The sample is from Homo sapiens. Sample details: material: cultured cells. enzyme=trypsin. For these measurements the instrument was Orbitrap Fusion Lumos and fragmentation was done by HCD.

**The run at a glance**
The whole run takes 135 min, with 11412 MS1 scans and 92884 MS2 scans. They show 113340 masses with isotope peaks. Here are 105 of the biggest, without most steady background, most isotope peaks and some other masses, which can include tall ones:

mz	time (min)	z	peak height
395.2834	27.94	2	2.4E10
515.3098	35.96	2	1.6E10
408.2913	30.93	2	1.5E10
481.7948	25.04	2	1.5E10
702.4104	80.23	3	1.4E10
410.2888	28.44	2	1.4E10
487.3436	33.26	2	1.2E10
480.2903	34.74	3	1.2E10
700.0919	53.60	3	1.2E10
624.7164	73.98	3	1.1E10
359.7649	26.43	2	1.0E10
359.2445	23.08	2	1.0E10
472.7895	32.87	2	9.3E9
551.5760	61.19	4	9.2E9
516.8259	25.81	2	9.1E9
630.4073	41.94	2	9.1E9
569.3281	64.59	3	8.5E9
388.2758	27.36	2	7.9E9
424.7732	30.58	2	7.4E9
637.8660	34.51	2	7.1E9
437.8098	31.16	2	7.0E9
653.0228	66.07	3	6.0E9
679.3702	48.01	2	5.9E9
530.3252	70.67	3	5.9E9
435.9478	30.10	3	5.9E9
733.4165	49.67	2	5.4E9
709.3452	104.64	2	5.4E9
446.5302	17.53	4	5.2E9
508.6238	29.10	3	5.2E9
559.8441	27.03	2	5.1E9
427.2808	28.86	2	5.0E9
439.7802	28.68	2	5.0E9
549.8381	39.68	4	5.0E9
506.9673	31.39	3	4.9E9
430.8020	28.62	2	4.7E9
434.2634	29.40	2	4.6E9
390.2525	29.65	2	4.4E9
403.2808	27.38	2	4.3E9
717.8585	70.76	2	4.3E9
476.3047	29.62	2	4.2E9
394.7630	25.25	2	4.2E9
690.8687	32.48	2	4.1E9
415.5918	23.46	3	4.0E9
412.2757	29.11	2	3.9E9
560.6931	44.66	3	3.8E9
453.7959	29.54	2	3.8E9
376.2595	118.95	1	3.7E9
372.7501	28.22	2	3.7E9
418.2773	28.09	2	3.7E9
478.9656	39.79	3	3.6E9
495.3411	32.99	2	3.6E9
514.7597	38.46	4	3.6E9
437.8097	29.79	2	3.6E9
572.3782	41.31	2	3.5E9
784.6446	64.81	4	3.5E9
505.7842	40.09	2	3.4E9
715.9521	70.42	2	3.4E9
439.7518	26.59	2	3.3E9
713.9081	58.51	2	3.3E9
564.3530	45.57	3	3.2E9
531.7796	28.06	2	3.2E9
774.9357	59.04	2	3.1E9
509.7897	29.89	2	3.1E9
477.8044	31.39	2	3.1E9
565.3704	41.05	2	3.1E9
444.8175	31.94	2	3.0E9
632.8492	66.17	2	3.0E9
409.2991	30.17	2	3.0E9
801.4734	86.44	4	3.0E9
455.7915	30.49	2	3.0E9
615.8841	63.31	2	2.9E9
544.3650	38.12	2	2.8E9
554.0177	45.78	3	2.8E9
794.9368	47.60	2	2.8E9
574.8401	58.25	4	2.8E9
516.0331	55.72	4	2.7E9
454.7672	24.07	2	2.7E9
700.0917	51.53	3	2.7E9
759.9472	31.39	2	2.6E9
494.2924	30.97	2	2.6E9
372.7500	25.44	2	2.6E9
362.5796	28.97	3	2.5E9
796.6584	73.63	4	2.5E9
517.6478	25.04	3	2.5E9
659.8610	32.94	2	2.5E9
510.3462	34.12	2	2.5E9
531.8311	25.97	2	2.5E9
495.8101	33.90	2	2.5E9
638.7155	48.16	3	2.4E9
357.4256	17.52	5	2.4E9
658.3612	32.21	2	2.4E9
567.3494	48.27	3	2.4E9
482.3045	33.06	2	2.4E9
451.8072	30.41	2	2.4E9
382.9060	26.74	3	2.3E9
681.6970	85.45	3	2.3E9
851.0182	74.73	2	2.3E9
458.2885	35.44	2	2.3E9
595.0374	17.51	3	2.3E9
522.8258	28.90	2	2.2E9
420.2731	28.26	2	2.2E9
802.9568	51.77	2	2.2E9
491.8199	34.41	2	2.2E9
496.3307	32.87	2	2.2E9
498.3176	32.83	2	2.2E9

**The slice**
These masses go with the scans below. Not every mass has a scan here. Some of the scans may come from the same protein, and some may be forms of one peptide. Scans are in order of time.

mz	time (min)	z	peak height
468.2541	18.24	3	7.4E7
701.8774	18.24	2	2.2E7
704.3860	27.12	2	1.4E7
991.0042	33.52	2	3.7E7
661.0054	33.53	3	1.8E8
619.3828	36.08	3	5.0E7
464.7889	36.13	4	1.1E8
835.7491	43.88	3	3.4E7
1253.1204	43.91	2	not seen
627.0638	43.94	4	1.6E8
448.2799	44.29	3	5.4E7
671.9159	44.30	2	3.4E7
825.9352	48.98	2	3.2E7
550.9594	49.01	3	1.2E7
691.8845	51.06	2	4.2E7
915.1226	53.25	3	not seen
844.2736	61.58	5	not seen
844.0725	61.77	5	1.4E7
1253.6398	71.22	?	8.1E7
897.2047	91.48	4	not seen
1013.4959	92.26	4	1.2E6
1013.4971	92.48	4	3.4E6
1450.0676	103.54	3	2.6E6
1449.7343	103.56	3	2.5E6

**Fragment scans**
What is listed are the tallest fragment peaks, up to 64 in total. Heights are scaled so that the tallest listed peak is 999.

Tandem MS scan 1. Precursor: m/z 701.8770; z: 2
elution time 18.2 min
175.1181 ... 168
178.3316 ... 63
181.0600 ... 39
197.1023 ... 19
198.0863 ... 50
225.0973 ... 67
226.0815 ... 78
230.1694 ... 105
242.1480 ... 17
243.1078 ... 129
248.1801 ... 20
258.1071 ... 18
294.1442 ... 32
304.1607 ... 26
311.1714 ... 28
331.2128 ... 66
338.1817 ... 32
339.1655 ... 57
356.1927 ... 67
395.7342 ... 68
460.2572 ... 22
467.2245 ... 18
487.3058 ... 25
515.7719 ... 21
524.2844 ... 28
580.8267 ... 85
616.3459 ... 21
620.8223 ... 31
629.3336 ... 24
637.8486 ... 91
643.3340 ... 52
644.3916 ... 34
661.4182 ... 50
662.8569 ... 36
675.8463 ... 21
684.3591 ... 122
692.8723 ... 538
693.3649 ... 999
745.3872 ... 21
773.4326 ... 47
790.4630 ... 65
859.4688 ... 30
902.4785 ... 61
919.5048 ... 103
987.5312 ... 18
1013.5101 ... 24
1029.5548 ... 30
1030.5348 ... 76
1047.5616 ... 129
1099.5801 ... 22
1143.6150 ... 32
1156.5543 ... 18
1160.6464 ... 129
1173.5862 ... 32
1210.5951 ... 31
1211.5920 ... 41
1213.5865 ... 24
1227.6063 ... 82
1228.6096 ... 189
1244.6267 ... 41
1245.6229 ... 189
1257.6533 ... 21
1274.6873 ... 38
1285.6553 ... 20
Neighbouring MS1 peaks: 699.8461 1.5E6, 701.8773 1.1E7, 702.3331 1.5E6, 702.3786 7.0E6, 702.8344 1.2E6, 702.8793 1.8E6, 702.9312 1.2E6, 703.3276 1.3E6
Leading candidate: QNLQEEK[TMT6plex]ER 0.99
Protein: FAS-associated factor 2 (FAF2, Q96CS3)
Fragment matches: 175.1181 y1+, 225.0973 b2-H2O+, 226.0815 b2-NH3+, 230.1694 cleaved tag, 242.1480 internal-LQ, 243.1078 b2+, 258.1071 internal-QE, 304.1607 y2+, 338.1817 b3-H2O+, 339.1655 b3-NH3+, 356.1927 b3+, 395.7342 y4++, 460.2572 y5++, 467.2245 b4-NH3+, 487.3058 internal-EK[TMT6plex], 515.7719 y6-NH3++, 524.2844 y6++, 580.8267 y7++, 616.3459 internal-EEK[TMT6plex], 629.3336 y8-NH3++, 637.8486 y8++, 644.3916 y3-NH3+, 661.4182 y3+, 692.8723 parent-H2O++, 693.3649 parent-NH3++, 745.3872 internal-EEK[TMT6plex]E, 773.4326 y4-NH3+, 790.4630 y4+, 902.4785 y5-NH3+, 919.5048 y5+, 1029.5548 y6-H2O+, 1030.5348 y6-NH3+, 1047.5616 y6+, 1143.6150 y7-NH3+, 1160.6464 y7+, 1257.6533 y8-NH3+, 1274.6873 y8+

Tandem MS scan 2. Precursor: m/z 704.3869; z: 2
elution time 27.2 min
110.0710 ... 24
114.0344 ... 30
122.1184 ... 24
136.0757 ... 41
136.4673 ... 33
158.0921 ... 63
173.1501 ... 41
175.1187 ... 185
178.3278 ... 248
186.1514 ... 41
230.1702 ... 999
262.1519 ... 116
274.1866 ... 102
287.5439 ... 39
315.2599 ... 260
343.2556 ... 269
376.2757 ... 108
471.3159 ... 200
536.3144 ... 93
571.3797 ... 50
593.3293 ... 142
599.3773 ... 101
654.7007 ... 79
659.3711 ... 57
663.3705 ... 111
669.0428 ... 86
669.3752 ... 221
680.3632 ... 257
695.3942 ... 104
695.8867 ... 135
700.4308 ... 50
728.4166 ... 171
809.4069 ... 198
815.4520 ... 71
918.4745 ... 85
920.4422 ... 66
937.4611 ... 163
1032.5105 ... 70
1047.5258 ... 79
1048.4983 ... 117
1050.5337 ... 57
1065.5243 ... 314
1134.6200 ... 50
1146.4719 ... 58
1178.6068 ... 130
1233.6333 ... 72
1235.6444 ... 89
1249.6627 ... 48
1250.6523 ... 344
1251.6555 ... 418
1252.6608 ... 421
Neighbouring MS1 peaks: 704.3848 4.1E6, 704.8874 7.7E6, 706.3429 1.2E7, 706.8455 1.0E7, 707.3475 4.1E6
Leading candidate: [TMT6plex]-IQQESGC[Carbamidomethyl]K[TMT6plex] 0.99
Protein: Far upstream element-binding protein 1 (FUBP1, Q96AE4)
Fragment matches: 230.1702 cleaved tag, 315.2599 a1+, 343.2556 b1+, 376.2757 y1+, 471.3159 b2+, 536.3144 y2+, 571.3797 a3+, 593.3293 y3+, 599.3773 b3+, 680.3632 y4+, 695.3942 parent-H2O++, 695.8867 parent-NH3++, 728.4166 b4+, 809.4069 y5+, 815.4520 b5+, 920.4422 y6-NH3+, 937.4611 y6+, 1032.5105 b7+, 1047.5258 y7-H2O+, 1048.4983 y7-NH3+, 1065.5243 y7+

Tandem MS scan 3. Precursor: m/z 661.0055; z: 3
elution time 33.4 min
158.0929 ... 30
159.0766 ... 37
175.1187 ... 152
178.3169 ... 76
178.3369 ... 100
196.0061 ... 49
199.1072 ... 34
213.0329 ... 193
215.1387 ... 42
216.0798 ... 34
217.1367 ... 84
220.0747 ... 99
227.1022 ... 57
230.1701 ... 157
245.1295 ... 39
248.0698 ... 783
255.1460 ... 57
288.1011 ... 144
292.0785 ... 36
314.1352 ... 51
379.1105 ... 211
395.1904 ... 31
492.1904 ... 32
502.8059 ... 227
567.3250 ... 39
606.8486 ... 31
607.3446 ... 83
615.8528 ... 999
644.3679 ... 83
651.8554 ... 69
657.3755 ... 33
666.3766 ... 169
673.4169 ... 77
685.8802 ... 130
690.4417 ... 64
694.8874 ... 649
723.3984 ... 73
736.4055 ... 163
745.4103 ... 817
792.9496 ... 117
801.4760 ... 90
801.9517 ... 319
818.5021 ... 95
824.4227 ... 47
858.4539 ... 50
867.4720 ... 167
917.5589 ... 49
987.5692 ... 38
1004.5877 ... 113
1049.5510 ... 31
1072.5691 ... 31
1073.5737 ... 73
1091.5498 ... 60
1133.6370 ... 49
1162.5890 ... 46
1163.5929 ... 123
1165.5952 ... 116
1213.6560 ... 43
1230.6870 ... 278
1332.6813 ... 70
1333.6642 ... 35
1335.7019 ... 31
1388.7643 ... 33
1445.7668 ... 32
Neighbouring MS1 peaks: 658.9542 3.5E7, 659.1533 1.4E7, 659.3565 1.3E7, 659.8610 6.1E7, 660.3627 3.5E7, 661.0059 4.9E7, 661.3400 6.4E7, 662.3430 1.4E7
Leading candidate: SC[Carbamidomethyl]MLTGTPESVQSAK[TMT6plex]R 0.99
Protein: Far upstream element-binding protein 1 (FUBP1, Q96AE4)
Fragment matches: 158.0929 y1-NH3+, 159.0766 internal-TG, 175.1187 y1+, 199.1072 internal-TP, 215.1387 internal-LT, 217.1367 internal-ML-CO, 220.0747 a2+, 227.1022 internal-PE, 230.1701 cleaved tag, 245.1295 internal-ML, 248.0698 b2+, 292.0785 internal-C[Carbamidomethyl]M, 314.1352 internal-PES, 379.1105 b3+, 492.1904 b4+, 502.8059 y7++, 567.3250 y8++, 606.8486 y9-H2O++, 607.3446 y9-NH3++, 615.8528 y9++, 657.3755 y10-H2O++, 666.3766 y10++, 673.4169 y4-NH3+, 685.8802 y11-H2O++, 690.4417 y4+, 694.8874 y11++, 736.4055 y12-H2O++, 745.4103 y12++, 792.9496 y13-H2O++, 801.4760 y5-NH3+, 801.9517 y13++, 818.5021 y5+, 867.4720 y14++, 987.5692 y7-NH3+, 1133.6370 y8+, 1230.6870 y9+, 1388.7643 y11+

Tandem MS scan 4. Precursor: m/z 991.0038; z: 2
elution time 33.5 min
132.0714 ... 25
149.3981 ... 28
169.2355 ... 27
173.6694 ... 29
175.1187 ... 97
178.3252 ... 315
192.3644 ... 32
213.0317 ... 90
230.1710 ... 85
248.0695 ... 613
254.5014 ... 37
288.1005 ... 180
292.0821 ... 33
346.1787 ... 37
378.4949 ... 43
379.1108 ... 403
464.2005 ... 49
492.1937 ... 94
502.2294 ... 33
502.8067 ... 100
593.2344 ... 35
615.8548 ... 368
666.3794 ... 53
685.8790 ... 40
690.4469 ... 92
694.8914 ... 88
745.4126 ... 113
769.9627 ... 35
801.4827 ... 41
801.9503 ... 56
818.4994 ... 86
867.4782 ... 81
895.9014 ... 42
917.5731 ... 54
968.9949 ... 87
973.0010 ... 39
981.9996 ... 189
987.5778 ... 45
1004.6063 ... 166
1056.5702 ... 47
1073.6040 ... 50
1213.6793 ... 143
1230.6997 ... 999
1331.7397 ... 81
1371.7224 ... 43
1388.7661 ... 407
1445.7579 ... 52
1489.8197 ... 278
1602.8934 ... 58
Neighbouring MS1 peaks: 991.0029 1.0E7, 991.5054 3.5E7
Same neutral mass as scan 3, at another charge and at about the same time. Shared peaks include scan 3's y9+, y9++, y10++, y11+, y11++, y12++, y13++ and y14++.
Leading candidate: SC[Carbamidomethyl]MLTGTPESVQSAK[TMT6plex]R 0.99
Protein: Far upstream element-binding protein 1 (FUBP1, Q96AE4)
Fragment matches: 175.1187 y1+, 230.1710 cleaved tag, 248.0695 b2+, 346.1787 internal-MLT, 379.1108 b3+, 464.2005 a4+, 492.1937 b4+, 593.2344 b5+, 615.8548 y9++, 666.3794 y10++, 685.8790 y11-H2O++, 690.4469 y4+, 694.8914 y11++, 745.4126 y12++, 801.4827 y5-NH3+, 801.9503 y13++, 818.4994 y5+, 867.4782 y14++, 917.5731 y6+, 981.9996 parent-H2O++, 987.5778 y7-NH3+, 1004.6063 y7+, 1213.6793 y9-NH3+, 1230.6997 y9+, 1331.7397 y10+, 1388.7661 y11+, 1489.8197 y12+, 1602.8934 y13+

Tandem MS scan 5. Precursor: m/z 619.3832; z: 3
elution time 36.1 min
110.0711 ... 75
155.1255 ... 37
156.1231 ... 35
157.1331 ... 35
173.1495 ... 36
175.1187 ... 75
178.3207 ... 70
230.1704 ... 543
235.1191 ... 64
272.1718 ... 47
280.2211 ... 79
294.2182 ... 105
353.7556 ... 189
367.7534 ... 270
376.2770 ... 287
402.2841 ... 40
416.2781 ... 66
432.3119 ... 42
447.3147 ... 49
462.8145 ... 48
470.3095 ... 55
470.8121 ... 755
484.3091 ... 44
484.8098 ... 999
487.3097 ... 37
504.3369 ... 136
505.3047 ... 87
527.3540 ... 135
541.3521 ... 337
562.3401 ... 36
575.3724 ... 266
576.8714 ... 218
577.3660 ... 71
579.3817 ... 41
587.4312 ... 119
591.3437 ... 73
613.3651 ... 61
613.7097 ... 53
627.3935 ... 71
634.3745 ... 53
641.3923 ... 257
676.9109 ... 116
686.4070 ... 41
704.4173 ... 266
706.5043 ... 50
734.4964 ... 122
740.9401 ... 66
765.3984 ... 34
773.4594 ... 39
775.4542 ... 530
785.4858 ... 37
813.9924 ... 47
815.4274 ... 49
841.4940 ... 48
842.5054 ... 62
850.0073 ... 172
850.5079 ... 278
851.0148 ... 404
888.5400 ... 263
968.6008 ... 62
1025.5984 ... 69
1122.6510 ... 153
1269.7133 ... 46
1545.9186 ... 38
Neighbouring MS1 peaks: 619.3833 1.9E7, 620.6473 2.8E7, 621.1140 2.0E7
Leading candidate: [TMT6plex]-K[TMT6plex]FPHLAEAQK[TMT6plex] 0.99
Protein: Large ribosomal subunit protein uL29m (MRPL47, Q9HD33)
Fragment matches: 110.0711 imm. H, 230.1704 cleaved tag, 235.1191 internal-PH, 294.2182 b1++, 367.7534 b2++, 376.2770 y1+, 416.2781 b3++, 484.8098 b4++, 487.3097 y2-NH3+, 504.3369 y2+, 541.3521 b5++, 575.3724 y3+, 576.8714 b6++, 587.4312 b1+, 613.7097 parent-NH3+++, 641.3923 b7++, 676.9109 b8++, 686.4070 y4-H2O+, 704.4173 y4+, 706.5043 a2+, 734.4964 b2+, 740.9401 b9++, 775.4542 y5+, 888.5400 y6+, 1025.5984 y7+, 1122.6510 y8+, 1269.7133 y9+

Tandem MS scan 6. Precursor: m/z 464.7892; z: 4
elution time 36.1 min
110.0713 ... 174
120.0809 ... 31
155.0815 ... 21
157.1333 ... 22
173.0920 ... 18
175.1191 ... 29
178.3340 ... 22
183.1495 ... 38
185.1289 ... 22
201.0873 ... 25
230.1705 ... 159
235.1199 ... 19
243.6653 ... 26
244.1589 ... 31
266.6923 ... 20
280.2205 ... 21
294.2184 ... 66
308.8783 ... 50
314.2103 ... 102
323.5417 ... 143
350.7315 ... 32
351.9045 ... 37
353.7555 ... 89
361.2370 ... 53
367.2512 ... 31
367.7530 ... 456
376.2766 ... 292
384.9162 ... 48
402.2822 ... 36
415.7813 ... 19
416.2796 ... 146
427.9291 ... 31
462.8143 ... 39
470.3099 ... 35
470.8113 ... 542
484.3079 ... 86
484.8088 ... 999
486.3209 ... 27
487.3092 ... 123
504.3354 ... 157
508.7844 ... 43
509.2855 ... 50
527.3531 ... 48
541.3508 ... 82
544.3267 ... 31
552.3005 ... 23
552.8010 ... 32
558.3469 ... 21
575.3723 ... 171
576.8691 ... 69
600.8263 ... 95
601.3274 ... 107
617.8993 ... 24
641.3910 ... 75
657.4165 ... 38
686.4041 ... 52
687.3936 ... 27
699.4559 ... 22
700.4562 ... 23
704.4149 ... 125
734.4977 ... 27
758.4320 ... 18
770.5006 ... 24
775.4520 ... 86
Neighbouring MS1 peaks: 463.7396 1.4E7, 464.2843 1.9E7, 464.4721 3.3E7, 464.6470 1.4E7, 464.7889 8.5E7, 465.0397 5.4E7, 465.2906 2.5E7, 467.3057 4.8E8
The same neutral mass as scan 5, in a different charge state and at about the same time. Shared peaks include scan 5's b5++, b6++, b7++, y1+, y2+, y3+, y4+ and y5+.
Leading candidate: [TMT6plex]-K[TMT6plex]FPHLAEAQK[TMT6plex] 0.99
Protein: Large ribosomal subunit protein uL29m (MRPL47, Q9HD33)
Fragment matches: 110.0713 imm. H, 120.0809 imm. F, 157.1333 internal-LA-CO, 173.0920 internal-AE-CO, 185.1289 internal-LA, 201.0873 internal-AE, 230.1705 cleaved tag, 235.1199 internal-PH, 244.1589 y2-NH3++, 294.2184 b1++, 323.5417 b4+++, 361.2370 b5+++, 367.7530 b2++, 376.2766 y1+, 384.9162 b6+++, 416.2796 b3++, 427.9291 b7+++, 484.8088 b4++, 487.3092 y2-NH3+, 504.3354 y2+, 541.3508 b5++, 558.3469 y3-NH3+, 575.3723 y3+, 576.8691 b6++, 641.3910 b7++, 686.4041 y4-H2O+, 687.3936 y4-NH3+, 704.4149 y4+, 734.4977 b2+, 758.4320 y5-NH3+, 775.4520 y5+

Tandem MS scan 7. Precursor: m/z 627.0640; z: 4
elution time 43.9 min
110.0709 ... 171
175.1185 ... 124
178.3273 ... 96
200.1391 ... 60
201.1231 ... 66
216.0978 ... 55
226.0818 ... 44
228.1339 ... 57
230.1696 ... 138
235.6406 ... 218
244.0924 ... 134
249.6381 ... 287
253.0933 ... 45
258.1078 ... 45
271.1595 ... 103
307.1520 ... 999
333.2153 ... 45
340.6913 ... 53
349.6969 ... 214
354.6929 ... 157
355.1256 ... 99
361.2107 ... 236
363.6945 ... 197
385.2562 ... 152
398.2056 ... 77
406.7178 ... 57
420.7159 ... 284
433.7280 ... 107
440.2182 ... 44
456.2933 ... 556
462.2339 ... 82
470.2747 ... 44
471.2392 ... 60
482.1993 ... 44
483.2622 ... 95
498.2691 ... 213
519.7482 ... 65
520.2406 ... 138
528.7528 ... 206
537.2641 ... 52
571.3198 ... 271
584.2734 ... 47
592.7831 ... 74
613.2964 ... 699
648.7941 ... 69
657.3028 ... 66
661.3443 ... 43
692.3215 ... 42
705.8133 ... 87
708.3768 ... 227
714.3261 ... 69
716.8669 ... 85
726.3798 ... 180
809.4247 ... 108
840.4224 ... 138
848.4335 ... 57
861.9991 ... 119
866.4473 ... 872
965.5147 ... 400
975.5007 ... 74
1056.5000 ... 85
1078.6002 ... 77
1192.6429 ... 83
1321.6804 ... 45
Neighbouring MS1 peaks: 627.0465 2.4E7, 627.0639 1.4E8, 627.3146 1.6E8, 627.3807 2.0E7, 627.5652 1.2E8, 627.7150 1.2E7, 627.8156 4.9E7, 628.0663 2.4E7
Leading candidate: [TMT6plex]-MHDLNTDQENLVGTHDAPIR 0.99
Protein: Mitotic checkpoint protein BUB3 (BUB3, O43684)
Fragment matches: 110.0709 imm. H, 175.1185 y1+, 200.1391 internal-LN-CO, 216.0978 internal-NT, 228.1339 internal-LN, 230.1696 cleaved tag, 244.0924 internal-DQ, 249.6381 b2++, 253.0933 internal-HD, 258.1078 internal-QE, 307.1520 b3++, 333.2153 a1+, 354.6929 y6++, 361.2107 b1+, 363.6945 b4++, 385.2562 y3+, 420.7159 b5++, 433.7280 y8++, 456.2933 y4+, 462.2339 b6-H2O++, 470.2747 a2+, 471.2392 b6++, 483.2622 y9++, 498.2691 b2+, 519.7482 b7-H2O++, 520.2406 b7-NH3++, 528.7528 b7++, 571.3198 y5+, 584.2734 b8-NH3++, 592.7831 b8++, 613.2964 b3+, 648.7941 b9-NH3++, 657.3028 b9++, 661.3443 y12++, 705.8133 b10-NH3++, 708.3768 y6+, 714.3261 b10++, 716.8669 y13-NH3++, 726.3798 b4+, 809.4247 y7+, 840.4224 b5+, 848.4335 y8-H2O+, 866.4473 y8+, 965.5147 y9+, 1056.5000 b7+, 1078.6002 y10+, 1192.6429 y11+, 1321.6804 y12+

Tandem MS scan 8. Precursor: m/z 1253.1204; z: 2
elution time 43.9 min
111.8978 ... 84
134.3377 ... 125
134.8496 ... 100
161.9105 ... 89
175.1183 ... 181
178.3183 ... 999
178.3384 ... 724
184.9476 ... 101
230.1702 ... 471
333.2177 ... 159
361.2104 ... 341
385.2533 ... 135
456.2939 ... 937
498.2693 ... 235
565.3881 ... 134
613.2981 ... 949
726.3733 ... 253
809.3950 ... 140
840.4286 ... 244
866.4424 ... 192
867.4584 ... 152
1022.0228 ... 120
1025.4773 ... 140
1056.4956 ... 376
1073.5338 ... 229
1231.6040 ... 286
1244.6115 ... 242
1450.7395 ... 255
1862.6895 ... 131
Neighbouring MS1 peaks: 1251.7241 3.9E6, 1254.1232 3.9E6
The same neutral mass as scan 7, in a different charge state and at about the same time. The peaks in common include that scan's b3+, b4+, b5+, b7+, y1+, y3+, y4+ and y8+.
Leading candidate: [TMT6plex]-MHDLNTDQENLVGTHDAPIR 0.99
Protein: Mitotic checkpoint protein BUB3 (BUB3, O43684)
Fragment matches: 175.1183 y1+, 230.1702 cleaved tag, 333.2177 a1+, 361.2104 b1+, 385.2533 y3+, 456.2939 y4+, 498.2693 b2+, 613.2981 b3+, 726.3733 b4+, 840.4286 b5+, 866.4424 y8+, 1025.4773 b16++, 1056.4956 b7+, 1244.6115 parent-NH3++

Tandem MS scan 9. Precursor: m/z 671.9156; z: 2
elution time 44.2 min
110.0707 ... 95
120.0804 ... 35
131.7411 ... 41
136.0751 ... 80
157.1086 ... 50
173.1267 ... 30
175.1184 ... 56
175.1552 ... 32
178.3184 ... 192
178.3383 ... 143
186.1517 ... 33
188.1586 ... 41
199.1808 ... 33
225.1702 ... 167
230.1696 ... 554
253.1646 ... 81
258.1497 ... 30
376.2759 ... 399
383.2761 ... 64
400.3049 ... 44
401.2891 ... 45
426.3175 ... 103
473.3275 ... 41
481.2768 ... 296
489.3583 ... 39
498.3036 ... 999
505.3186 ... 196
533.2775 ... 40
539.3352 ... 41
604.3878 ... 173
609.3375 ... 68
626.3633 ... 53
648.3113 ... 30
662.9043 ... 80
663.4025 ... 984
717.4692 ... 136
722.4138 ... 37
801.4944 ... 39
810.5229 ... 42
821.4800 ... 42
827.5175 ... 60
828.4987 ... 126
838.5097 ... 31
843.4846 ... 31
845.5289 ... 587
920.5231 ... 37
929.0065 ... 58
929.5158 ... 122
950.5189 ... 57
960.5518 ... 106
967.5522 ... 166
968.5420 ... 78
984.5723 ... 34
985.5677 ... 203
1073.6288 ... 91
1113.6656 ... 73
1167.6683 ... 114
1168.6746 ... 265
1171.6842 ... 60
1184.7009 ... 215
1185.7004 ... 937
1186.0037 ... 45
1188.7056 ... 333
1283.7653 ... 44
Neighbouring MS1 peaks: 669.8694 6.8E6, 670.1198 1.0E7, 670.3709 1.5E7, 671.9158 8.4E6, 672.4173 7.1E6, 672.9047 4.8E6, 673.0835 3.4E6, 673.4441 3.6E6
Leading candidate: RLLDQIVEK[TMT6plex] 0.99
Protein: Far upstream element-binding protein 1 (FUBP1, Q96AE4)
Fragment matches: 230.1696 cleaved tag, 253.1646 b2-NH3+, 376.2759 y1+, 383.2761 b3+, 481.2768 b4-NH3+, 498.3036 b4+, 505.3186 y2+, 604.3878 y3+, 609.3375 b5-NH3+, 626.3633 b5+, 662.9043 parent-H2O++, 663.4025 parent-NH3++, 717.4692 y4+, 722.4138 b6-NH3+, 810.5229 a7+, 821.4800 b7-NH3+, 827.5175 y5-H2O+, 828.4987 y5-NH3+, 838.5097 b7+, 845.5289 y5+, 950.5189 b8-NH3+, 960.5518 y6+, 967.5522 b8+, 1073.6288 y7+

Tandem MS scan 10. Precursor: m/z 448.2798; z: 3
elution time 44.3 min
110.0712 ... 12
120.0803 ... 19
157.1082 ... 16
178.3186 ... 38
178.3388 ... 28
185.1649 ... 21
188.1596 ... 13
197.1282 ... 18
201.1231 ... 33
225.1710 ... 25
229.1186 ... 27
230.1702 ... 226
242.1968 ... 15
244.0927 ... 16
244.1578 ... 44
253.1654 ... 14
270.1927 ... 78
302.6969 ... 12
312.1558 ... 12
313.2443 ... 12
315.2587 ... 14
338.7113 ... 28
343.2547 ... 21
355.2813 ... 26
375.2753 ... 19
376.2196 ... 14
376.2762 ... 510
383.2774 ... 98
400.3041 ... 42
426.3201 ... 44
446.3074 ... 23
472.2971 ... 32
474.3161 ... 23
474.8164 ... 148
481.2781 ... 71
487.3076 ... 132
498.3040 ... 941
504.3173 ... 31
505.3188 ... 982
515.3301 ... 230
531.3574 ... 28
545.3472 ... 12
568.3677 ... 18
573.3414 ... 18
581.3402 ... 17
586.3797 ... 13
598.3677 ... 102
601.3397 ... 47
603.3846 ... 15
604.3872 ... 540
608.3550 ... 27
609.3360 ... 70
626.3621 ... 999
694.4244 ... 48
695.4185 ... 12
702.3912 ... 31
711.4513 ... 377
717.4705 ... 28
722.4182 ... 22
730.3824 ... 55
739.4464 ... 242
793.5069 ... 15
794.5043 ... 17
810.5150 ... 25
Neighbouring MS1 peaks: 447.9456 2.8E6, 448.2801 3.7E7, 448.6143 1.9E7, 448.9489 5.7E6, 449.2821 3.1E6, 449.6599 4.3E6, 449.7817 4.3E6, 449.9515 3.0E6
The same neutral mass as scan 9, in a different charge state and at about the same time. The peaks in common include scan 9's b3+, b4+, b5+, y1+, y2+, y3+ and y4+.
Leading candidate: RLLDQIVEK[TMT6plex] 0.99
Protein: Far upstream element-binding protein 1 (FUBP1, Q96AE4)
Fragment matches: 201.1231 internal-LD-CO, 229.1186 internal-LD, 230.1702 cleaved tag, 242.1968 a2+, 244.0927 internal-DQ, 244.1578 y2-H2O++, 253.1654 y2++, 270.1927 b2+, 302.6969 y3++, 355.2813 a3+, 376.2762 y1+, 383.2774 b3+, 481.2781 b4-NH3+, 487.3076 y2-H2O+, 498.3040 b4+, 505.3188 y2+, 586.3797 y3-H2O+, 598.3677 a5+, 604.3872 y3+, 608.3550 b5-H2O+, 609.3360 b5-NH3+, 626.3621 b5+, 711.4513 a6+, 717.4705 y4+, 722.4182 b6-NH3+, 739.4464 b6+

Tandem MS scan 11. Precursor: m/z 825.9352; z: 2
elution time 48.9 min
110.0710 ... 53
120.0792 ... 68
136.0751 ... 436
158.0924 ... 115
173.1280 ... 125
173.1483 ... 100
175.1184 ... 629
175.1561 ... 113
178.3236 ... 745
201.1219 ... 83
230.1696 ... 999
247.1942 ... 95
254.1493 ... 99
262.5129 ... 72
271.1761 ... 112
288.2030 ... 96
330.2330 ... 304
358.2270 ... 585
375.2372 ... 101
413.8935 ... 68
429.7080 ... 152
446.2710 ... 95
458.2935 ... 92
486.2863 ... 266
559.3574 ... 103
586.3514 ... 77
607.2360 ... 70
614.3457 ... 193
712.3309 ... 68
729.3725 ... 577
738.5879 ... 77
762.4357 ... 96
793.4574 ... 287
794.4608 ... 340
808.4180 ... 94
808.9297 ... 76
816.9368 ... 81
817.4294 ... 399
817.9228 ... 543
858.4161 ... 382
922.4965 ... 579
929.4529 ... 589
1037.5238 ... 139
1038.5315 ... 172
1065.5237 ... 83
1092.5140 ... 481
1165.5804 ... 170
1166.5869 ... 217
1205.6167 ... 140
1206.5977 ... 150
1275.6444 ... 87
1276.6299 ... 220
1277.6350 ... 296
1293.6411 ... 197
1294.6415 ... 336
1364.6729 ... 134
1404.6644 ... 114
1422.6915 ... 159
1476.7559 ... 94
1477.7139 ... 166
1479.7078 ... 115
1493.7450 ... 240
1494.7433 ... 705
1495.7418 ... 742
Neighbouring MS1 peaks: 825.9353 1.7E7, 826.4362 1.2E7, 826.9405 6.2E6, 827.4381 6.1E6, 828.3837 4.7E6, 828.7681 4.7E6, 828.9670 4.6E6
Leading candidate: [TMT6plex]-QQQDEAYLASLR 0.99
Protein: FAS-associated factor 2 (FAF2, Q96CS3)
Fragment matches: 136.0751 imm. Y, 158.0924 y1-NH3+, 173.1280 internal-SL-CO, 175.1184 y1+, 201.1219 internal-SL, 230.1696 cleaved tag, 271.1761 y2-NH3+, 288.2030 y2+, 330.2330 a1+, 358.2270 b1+, 375.2372 y3+, 446.2710 y4+, 458.2935 a2+, 486.2863 b2+, 559.3574 y5+, 586.3514 a3+, 614.3457 b3+, 729.3725 b4+, 793.4574 y7+, 816.9368 parent-H2O++, 817.4294 parent-NH3++, 858.4161 b5+, 922.4965 y8+, 929.4529 b6+, 1037.5238 y9+, 1038.5315 y9+ 13C, 1092.5140 b7+, 1165.5804 y10+, 1166.5869 y10+ 13C, 1275.6444 y11-H2O+, 1276.6299 b9+, 1277.6350 b9+ 13C, 1293.6411 y11+, 1476.7559 b11+

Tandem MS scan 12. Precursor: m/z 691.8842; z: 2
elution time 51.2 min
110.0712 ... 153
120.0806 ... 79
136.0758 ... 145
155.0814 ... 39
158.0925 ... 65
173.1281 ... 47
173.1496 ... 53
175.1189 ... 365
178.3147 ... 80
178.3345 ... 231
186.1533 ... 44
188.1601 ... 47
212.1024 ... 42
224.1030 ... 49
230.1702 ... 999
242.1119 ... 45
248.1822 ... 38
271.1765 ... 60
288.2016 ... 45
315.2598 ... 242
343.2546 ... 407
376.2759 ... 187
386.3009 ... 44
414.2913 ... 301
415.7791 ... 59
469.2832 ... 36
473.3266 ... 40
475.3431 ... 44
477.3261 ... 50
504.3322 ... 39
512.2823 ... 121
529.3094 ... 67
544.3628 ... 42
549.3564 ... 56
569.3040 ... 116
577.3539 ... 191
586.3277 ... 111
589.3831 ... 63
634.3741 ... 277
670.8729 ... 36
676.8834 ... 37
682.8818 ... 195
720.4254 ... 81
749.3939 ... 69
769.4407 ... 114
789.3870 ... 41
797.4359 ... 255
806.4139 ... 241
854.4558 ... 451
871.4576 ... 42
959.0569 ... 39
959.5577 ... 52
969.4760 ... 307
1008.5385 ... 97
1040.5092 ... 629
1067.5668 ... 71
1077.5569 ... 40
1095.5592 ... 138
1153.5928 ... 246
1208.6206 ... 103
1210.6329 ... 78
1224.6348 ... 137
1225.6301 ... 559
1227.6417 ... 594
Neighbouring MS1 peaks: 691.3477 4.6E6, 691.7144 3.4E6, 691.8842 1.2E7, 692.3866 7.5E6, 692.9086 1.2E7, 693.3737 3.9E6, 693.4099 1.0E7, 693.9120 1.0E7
Leading candidate: [TMT6plex]-LAYGYGPGSLR 0.99
Protein: Molybdenum cofactor sulfurase (MOCOS, Q96EN8)
Fragment matches: 136.0758 imm. Y, 155.0814 internal-GP, 158.0925 y1-NH3+, 175.1189 y1+, 212.1024 internal-GPG, 224.1030 internal-PGS-H2O, 230.1702 cleaved tag, 242.1119 internal-PGS, 271.1765 y2-NH3+, 288.2016 y2+, 315.2598 a1+, 343.2546 b1+, 386.3009 a2+, 414.2913 b2+, 512.2823 y5-NH3+, 529.3094 y5+, 549.3564 a3+, 569.3040 y6-NH3+, 577.3539 b3+, 586.3277 y6+, 634.3741 b4+, 682.8818 parent-H2O++, 749.3939 y7+, 769.4407 a5+, 789.3870 y8-NH3+, 797.4359 b5+, 806.4139 y8+, 854.4558 b6+, 969.4760 y9+, 1008.5385 b8+, 1040.5092 y10+, 1067.5668 a9+, 1077.5569 b9-H2O+, 1095.5592 b9+

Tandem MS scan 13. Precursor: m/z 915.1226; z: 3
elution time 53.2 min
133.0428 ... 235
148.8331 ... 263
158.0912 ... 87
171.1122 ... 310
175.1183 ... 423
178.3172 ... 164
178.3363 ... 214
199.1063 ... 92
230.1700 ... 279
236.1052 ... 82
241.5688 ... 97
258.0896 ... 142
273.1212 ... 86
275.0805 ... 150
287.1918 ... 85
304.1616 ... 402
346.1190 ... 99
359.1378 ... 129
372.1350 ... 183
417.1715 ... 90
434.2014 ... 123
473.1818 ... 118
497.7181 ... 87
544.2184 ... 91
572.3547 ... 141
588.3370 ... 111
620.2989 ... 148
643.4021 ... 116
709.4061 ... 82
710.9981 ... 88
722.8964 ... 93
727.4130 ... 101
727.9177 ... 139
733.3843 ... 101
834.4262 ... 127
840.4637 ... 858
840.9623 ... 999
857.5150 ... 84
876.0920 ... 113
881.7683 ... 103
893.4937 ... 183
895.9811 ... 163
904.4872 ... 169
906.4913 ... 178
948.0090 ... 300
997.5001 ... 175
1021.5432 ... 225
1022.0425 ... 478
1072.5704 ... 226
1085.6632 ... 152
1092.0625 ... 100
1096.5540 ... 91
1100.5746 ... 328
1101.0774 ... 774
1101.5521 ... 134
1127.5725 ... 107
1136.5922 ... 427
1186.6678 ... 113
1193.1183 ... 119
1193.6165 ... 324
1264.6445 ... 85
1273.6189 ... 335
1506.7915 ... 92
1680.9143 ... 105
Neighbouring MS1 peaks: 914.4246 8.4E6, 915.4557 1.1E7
Leading candidate: TPC[Carbamidomethyl]NAGTFSQPEK[TMT6plex]VYTLSVSGDR 0.99
Protein: Mitotic checkpoint protein BUB3 (BUB3, O43684)
Fragment matches: 133.0428 imm. C(cam), 158.0912 y1-NH3+, 171.1122 a2+, 175.1183 y1+, 199.1063 b2+, 230.1700 cleaved tag, 273.1212 y2-NH3+, 346.1190 internal-C[Carbamidomethyl]NA, 359.1378 b3+, 372.1350 internal-PC[Carbamidomethyl]N, 417.1715 y4-NH3+, 434.2014 y4+, 473.1818 b4+, 544.2184 b5+, 620.2989 y6+, 727.4130 y11++, 727.9177 y11++ 13C, 733.3843 y7+, 834.4262 y8+, 840.4637 y13++, 840.9623 y13++ 13C, 895.9811 y14-NH3++, 904.4872 y14++, 948.0090 y15++, 997.5001 y9+, 1021.5432 y16++, 1022.0425 y16++ 13C, 1092.0625 y18-NH3++, 1096.5540 y10+, 1100.5746 y18++, 1101.0774 y18++ 13C, 1127.5725 y19-NH3++, 1193.1183 y20++, 1193.6165 y20++ 13C

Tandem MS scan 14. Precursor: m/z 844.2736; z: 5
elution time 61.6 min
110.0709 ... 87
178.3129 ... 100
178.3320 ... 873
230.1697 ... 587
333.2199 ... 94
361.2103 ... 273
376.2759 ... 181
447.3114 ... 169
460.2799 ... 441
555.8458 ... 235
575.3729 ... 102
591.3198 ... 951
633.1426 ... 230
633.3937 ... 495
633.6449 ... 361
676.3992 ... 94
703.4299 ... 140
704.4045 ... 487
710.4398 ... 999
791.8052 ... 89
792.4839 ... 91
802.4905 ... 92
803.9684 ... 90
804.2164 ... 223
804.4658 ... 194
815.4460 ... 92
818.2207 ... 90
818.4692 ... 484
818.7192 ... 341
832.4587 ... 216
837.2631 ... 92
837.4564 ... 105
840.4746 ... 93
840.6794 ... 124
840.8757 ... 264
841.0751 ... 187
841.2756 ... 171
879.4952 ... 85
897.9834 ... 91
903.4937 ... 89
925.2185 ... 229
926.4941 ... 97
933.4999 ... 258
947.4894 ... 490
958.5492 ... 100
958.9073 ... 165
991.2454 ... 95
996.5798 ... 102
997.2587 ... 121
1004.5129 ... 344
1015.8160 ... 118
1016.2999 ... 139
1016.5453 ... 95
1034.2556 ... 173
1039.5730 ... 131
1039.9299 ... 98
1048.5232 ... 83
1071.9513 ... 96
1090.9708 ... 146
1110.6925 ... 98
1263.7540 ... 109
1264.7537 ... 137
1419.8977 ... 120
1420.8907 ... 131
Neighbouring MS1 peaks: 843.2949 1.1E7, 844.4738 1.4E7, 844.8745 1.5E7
Leading candidate: [TMT6plex]-MVMIQDGPQNTGADK[TMT6plex]PLRITGDPYK[TMT6plex]VQQAK[TMT6plex] as its M+1 isotope 0.98
Protein: Far upstream element-binding protein 1 (FUBP1, Q96AE4)
Fragment matches: 230.1697 cleaved tag, 333.2199 a1+, 361.2103 b1+, 376.2759 y1+, 447.3114 y2+, 460.2799 b2+, 575.3729 y3+, 591.3198 b3+, 703.4299 y4+, 704.4045 b4+, 710.4398 y8++, 802.4905 y5+, 804.4658 a5+, 832.4587 b5+, 840.4746 parent-H2O^5, 840.6794 parent-H2O^5 13C, 840.8757 parent-H2O^5 13C2, 841.0751 parent-H2O^5 13C3, 947.4894 b6+, 996.5798 y21+++, 1004.5129 b7+

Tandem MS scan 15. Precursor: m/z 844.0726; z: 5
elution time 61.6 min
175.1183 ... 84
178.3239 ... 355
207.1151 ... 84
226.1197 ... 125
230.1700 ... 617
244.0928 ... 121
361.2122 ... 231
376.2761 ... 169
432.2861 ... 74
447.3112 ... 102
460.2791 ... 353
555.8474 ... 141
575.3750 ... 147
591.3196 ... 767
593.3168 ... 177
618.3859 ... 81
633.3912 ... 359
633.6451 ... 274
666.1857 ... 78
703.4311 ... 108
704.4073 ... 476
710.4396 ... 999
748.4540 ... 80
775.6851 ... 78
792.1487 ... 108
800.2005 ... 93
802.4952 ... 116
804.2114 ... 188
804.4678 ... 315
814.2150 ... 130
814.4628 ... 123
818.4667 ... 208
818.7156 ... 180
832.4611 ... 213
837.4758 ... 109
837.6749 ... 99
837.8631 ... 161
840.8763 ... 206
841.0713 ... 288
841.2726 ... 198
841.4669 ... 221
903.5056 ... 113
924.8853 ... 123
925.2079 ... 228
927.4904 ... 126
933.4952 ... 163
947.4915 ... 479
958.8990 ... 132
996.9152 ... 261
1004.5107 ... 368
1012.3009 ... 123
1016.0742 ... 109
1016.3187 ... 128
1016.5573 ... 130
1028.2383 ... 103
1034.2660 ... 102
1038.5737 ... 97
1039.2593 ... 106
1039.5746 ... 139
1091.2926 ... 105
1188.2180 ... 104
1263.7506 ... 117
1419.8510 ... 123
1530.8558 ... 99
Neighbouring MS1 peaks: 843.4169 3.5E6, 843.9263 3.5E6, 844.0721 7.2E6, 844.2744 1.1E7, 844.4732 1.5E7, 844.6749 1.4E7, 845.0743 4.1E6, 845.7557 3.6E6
Leading candidate: [TMT6plex]-MVMIQDGPQNTGADK[TMT6plex]PLRITGDPYK[TMT6plex]VQQAK[TMT6plex] 0.99
Protein: Far upstream element-binding protein 1 (FUBP1, Q96AE4)
Fragment matches: 226.1197 internal-PQ, 230.1700 cleaved tag, 244.0928 internal-QD, 361.2122 b1+, 376.2761 y1+, 432.2861 a2+, 447.3112 y2+, 460.2791 b2+, 575.3750 y3+, 591.3196 b3+, 618.3859 internal-PYK[TMT6plex], 703.4311 y4+, 704.4073 b4+, 710.4396 y8++, 748.4540 internal-YK[TMT6plex]VQ, 802.4952 y5+, 804.4678 a5+, 814.4628 b5-H2O+, 832.4611 b5+, 924.8853 y19+++, 947.4915 b6+, 1004.5107 b7+, 1039.2593 y22+++, 1419.8510 y8+

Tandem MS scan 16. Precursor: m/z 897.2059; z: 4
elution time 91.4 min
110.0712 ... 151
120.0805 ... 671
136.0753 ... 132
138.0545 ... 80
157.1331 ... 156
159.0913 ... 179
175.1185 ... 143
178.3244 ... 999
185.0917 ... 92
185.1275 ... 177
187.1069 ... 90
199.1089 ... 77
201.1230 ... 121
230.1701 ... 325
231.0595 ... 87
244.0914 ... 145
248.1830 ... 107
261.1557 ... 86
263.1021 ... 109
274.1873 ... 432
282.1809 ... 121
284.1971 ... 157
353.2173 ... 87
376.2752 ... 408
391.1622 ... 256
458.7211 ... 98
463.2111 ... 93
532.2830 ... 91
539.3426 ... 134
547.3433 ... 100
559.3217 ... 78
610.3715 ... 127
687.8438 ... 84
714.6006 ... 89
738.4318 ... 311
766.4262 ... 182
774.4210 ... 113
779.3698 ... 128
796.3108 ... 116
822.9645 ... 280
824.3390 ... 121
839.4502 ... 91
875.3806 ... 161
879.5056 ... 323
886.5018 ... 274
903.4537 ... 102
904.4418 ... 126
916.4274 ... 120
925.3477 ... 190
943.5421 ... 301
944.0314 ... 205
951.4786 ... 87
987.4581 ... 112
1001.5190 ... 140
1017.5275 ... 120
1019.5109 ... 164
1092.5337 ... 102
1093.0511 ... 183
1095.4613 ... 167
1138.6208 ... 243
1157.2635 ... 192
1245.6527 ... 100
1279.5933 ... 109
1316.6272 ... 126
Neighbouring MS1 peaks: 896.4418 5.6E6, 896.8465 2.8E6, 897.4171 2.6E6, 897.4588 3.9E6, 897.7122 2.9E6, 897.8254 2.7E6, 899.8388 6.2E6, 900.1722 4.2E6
Leading candidate: [TMT6plex]-DLTQEQTEK[TMT6plex]LLQFQDLTGIESMDQC[Carbamidomethyl]R as its M+1 isotope 0.90
Protein: FAS-associated factor 2 (FAF2, Q96CS3)
Fragment matches: 120.0805 imm. F, 175.1185 y1+, 230.1701 cleaved tag, 391.1622 internal-FQD, 463.2111 y3+, 559.3217 b3+, 766.4262 b9++, 796.3108 y6+, 822.9645 b10++, 879.5056 b11++, 925.3477 y7+, 943.5421 b12++, 1095.4613 y9+, 1138.6208 b15++

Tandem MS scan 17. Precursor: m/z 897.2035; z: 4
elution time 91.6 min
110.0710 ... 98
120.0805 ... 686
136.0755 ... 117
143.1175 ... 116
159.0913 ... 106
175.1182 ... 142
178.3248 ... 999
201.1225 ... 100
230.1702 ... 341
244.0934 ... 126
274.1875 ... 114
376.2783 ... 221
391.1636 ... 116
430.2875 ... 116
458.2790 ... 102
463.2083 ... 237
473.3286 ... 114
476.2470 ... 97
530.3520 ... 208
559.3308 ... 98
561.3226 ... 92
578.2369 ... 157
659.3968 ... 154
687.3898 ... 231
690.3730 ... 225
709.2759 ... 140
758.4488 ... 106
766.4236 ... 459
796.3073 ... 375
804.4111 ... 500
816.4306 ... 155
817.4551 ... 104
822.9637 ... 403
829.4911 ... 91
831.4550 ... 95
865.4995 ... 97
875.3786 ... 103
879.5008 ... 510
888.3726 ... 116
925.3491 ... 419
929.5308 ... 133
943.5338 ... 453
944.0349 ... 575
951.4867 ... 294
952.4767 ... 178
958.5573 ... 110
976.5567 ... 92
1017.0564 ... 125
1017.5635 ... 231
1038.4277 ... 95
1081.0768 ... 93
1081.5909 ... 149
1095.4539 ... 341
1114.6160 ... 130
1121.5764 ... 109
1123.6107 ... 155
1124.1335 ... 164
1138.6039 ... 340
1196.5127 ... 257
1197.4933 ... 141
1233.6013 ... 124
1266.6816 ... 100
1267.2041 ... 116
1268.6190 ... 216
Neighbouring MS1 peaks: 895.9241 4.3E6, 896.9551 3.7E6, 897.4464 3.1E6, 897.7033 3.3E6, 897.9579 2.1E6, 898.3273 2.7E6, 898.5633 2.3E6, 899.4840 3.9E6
Leading candidate: [TMT6plex]-DLTQEQTEK[TMT6plex]LLQFQDLTGIESMDQC[Carbamidomethyl]R as its M+1 isotope 0.95
Protein: FAS-associated factor 2 (FAF2, Q96CS3)
Fragment matches: 120.0805 imm. F, 175.1182 y1+, 230.1702 cleaved tag, 244.0934 internal-QD, 391.1636 internal-FQD, 430.2875 a2+, 458.2790 b2+, 463.2083 y3+, 559.3308 b3+, 578.2369 y4+, 659.3968 a4+, 687.3898 b4+, 709.2759 y5+, 766.4236 b9++, 796.3073 y6+, 804.4111 y18+++, 816.4306 b5+, 822.9637 b10++, 879.5008 b11++, 925.3491 y7+, 943.5338 b12++, 944.0349 b12++ 13C, 1017.0564 b13++, 1017.5635 b13++ 13C, 1038.4277 y8+, 1095.4539 y9+, 1138.6039 b15++, 1196.5127 y10+

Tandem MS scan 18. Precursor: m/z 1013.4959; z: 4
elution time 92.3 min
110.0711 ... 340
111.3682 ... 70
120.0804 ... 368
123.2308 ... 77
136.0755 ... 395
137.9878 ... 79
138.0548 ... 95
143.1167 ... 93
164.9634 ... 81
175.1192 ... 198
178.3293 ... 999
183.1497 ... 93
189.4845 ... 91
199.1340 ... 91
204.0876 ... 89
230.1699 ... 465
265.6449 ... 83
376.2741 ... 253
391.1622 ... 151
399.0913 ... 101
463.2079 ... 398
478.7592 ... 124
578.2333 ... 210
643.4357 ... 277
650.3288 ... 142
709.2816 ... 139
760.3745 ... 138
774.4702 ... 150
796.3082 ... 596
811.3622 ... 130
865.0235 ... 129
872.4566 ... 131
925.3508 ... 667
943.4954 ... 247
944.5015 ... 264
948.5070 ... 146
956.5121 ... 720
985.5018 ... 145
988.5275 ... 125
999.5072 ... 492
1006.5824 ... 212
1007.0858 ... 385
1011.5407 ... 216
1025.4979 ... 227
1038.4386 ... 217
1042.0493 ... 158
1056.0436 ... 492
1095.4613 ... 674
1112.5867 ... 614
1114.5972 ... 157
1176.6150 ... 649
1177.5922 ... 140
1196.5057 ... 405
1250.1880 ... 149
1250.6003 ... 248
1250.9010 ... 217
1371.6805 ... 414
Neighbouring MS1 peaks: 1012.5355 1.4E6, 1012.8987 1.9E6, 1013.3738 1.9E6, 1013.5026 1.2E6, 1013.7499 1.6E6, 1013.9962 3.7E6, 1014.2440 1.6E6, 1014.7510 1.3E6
Leading candidate: [Acetyl]-AAPEERDLTQEQTEK[TMT6plex]LLQFQDLTGIESMDQC[Carbamidomethyl]R 0.99
Protein: FAS-associated factor 2 (FAF2, Q96CS3)
Fragment matches: 120.0804 imm. F, 175.1192 y1+, 230.1699 cleaved tag, 391.1622 internal-FQD, 463.2079 y3+, 578.2333 y4+, 709.2816 y5+, 796.3082 y6+, 811.3622 b7+, 925.3508 y7+, 999.5072 b15++, 1025.4979 b9+, 1038.4386 y8+, 1056.0436 b16++, 1095.4613 y9+, 1112.5867 b17++, 1176.6150 b18++, 1196.5057 y10+, 1371.6805 b21++

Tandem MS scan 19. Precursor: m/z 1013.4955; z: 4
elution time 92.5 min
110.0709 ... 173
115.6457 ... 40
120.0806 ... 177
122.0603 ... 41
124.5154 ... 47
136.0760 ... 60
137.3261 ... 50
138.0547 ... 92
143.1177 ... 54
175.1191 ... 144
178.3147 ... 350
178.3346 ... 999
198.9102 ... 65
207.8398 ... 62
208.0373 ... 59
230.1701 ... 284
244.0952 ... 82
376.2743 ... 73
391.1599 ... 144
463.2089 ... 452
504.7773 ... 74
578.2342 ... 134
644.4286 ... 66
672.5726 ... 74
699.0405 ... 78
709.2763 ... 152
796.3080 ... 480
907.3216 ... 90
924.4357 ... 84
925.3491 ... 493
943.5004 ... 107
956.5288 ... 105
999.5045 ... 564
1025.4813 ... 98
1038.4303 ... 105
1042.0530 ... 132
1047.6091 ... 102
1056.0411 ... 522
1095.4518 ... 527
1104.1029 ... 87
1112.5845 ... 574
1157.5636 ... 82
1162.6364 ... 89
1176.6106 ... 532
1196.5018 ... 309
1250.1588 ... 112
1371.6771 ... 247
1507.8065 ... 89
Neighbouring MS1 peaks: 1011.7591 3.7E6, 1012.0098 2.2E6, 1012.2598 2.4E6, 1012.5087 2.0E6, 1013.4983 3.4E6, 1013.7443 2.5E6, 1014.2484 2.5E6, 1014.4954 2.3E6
The same precursor as scan 18 and at about the same time. Recurring here: that scan's y3+, y4+, y5+, y6+, y7+, y8+, y9+ and y10+.
Leading candidate: [Acetyl]-AAPEERDLTQEQTEK[TMT6plex]LLQFQDLTGIESMDQC[Carbamidomethyl]R 0.99
Protein: FAS-associated factor 2 (FAF2, Q96CS3)
Fragment matches: 120.0806 imm. F, 175.1191 y1+, 230.1701 cleaved tag, 391.1599 internal-FQD, 463.2089 y3+, 578.2342 y4+, 709.2763 y5+, 796.3080 y6+, 924.4357 b8+, 925.3491 y7+, 999.5045 b15++, 1025.4813 b9+, 1038.4303 y8+, 1056.0411 b16++, 1095.4518 y9+, 1112.5845 b17++, 1176.6106 b18++, 1196.5018 y10+, 1250.1588 b19++, 1371.6771 b21++

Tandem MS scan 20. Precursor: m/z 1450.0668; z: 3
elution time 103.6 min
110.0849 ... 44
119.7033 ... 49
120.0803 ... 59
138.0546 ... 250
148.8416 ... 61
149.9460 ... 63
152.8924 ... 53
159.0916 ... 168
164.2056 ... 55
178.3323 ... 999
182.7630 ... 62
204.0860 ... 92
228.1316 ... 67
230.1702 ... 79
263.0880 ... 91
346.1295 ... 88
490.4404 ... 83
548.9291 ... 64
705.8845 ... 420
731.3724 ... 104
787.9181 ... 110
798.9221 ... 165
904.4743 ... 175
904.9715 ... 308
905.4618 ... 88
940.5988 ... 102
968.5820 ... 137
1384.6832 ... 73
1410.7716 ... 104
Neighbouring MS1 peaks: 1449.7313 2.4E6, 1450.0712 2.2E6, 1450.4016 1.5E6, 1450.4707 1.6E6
Leading candidate: [TMT6plex]-RVLPC[Carbamidomethyl]IPSEEWPNPPTLQEAGLSHTEVLFVQDLTDE as its M+2 isotope 0.60
Protein: FAS-associated factor 2 (FAF2, Q96CS3), if the peptide is right
Fragment matches: 120.0803 imm. F, 159.0916 imm. W, 230.1702 cleaved tag, 263.0880 y2+, 346.1295 y3-H2O+, 705.8845 b10++, 798.9221 b11++, 904.4743 b13++, 904.9715 b13++ 13C, 940.5988 a6+, 968.5820 b6+, 1410.7716 b10+

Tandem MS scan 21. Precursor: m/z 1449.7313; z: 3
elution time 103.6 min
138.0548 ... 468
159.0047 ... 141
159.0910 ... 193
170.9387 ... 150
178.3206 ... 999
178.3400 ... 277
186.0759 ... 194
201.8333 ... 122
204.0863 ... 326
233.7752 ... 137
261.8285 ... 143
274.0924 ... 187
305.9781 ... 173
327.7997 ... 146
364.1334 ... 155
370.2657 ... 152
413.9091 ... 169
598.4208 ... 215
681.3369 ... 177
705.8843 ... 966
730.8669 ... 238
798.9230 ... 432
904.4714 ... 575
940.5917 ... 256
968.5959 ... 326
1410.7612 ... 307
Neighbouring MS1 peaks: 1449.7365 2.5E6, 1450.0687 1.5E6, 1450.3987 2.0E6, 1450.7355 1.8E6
Leading candidate: [TMT6plex]-RVLPC[Carbamidomethyl]IPSEEWPNPPTLQEAGLSHTEVLFVQDLTDE as its M+1 isotope 0.55
Protein: FAS-associated factor 2 (FAF2, Q96CS3), if the peptide is right
Fragment matches: 159.0910 imm. W, 364.1334 y3+, 598.4208 b3+, 705.8843 b10++, 798.9230 b11++, 904.4714 b13++, 940.5917 a6+, 968.5959 b6+, 1410.7612 b10+

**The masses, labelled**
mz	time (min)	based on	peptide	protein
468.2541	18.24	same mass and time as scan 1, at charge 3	QNLQEEK[TMT6plex]ER	FAF2
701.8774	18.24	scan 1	QNLQEEK[TMT6plex]ER	FAF2
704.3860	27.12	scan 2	[TMT6plex]-IQQESGC[Carbamidomethyl]K[TMT6plex]	FUBP1
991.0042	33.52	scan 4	SC[Carbamidomethyl]MLTGTPESVQSAK[TMT6plex]R	FUBP1
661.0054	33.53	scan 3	SC[Carbamidomethyl]MLTGTPESVQSAK[TMT6plex]R	FUBP1
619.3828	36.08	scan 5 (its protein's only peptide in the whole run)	[TMT6plex]-K[TMT6plex]FPHLAEAQK[TMT6plex]	MRPL47 (rests on one peptide)
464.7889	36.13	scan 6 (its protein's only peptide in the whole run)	[TMT6plex]-K[TMT6plex]FPHLAEAQK[TMT6plex]	MRPL47 (rests on one peptide)
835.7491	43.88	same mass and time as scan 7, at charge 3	[TMT6plex]-MHDLNTDQENLVGTHDAPIR	BUB3
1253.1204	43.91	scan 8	[TMT6plex]-MHDLNTDQENLVGTHDAPIR	BUB3
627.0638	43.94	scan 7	[TMT6plex]-MHDLNTDQENLVGTHDAPIR	BUB3
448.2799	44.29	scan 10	RLLDQIVEK[TMT6plex]	FUBP1
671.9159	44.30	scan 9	RLLDQIVEK[TMT6plex]	FUBP1
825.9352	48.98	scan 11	[TMT6plex]-QQQDEAYLASLR	FAF2
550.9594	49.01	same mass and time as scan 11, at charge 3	[TMT6plex]-QQQDEAYLASLR	FAF2
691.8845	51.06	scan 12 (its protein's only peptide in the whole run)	[TMT6plex]-LAYGYGPGSLR	MOCOS (rests on one peptide)
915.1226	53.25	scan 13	TPC[Carbamidomethyl]NAGTFSQPEK[TMT6plex]VYTLSVSGDR	BUB3
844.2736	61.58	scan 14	[TMT6plex]-MVMIQDGPQNTGADK[TMT6plex]PLRITGDPYK[TMT6plex]VQQAK[TMT6plex] as its M+1 isotope	FUBP1
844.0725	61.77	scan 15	[TMT6plex]-MVMIQDGPQNTGADK[TMT6plex]PLRITGDPYK[TMT6plex]VQQAK[TMT6plex]	FUBP1
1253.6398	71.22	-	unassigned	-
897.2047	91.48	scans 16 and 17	[TMT6plex]-DLTQEQTEK[TMT6plex]LLQFQDLTGIESMDQC[Carbamidomethyl]R as its M+1 isotope	FAF2
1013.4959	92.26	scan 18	[Acetyl]-AAPEERDLTQEQTEK[TMT6plex]LLQFQDLTGIESMDQC[Carbamidomethyl]R	FAF2
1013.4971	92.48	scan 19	[Acetyl]-AAPEERDLTQEQTEK[TMT6plex]LLQFQDLTGIESMDQC[Carbamidomethyl]R	FAF2
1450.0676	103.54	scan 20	[TMT6plex]-RVLPC[Carbamidomethyl]IPSEEWPNPPTLQEAGLSHTEVLFVQDLTDE as its M+2 isotope (uncertain)	FAF2, if the peptide is right
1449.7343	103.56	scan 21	[TMT6plex]-RVLPC[Carbamidomethyl]IPSEEWPNPPTLQEAGLSHTEVLFVQDLTDE as its M+1 isotope (uncertain)	FAF2, if the peptide is right

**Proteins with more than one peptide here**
- Scans 1, 11, 16, 17, 18 and 19: 4 peptides of FAS-associated factor 2 (FAF2, Q96CS3). These scans cover residues 2-33, 291-302 and 337-345 of its 445 residues. Scans 20 and 21 may belong here too.
- Scans 2, 3, 4, 9, 10, 14 and 15: 4 peptides of Far upstream element-binding protein 1 (FUBP1, Q96AE4). These scans cover residues 126-133, 147-170 and 219-248 of its 644 residues.
- Scans 7, 8 and 13: 2 peptides of Mitotic checkpoint protein BUB3 (BUB3, O43684). These scans cover residues 81-100 and 127-149 of its 328 residues.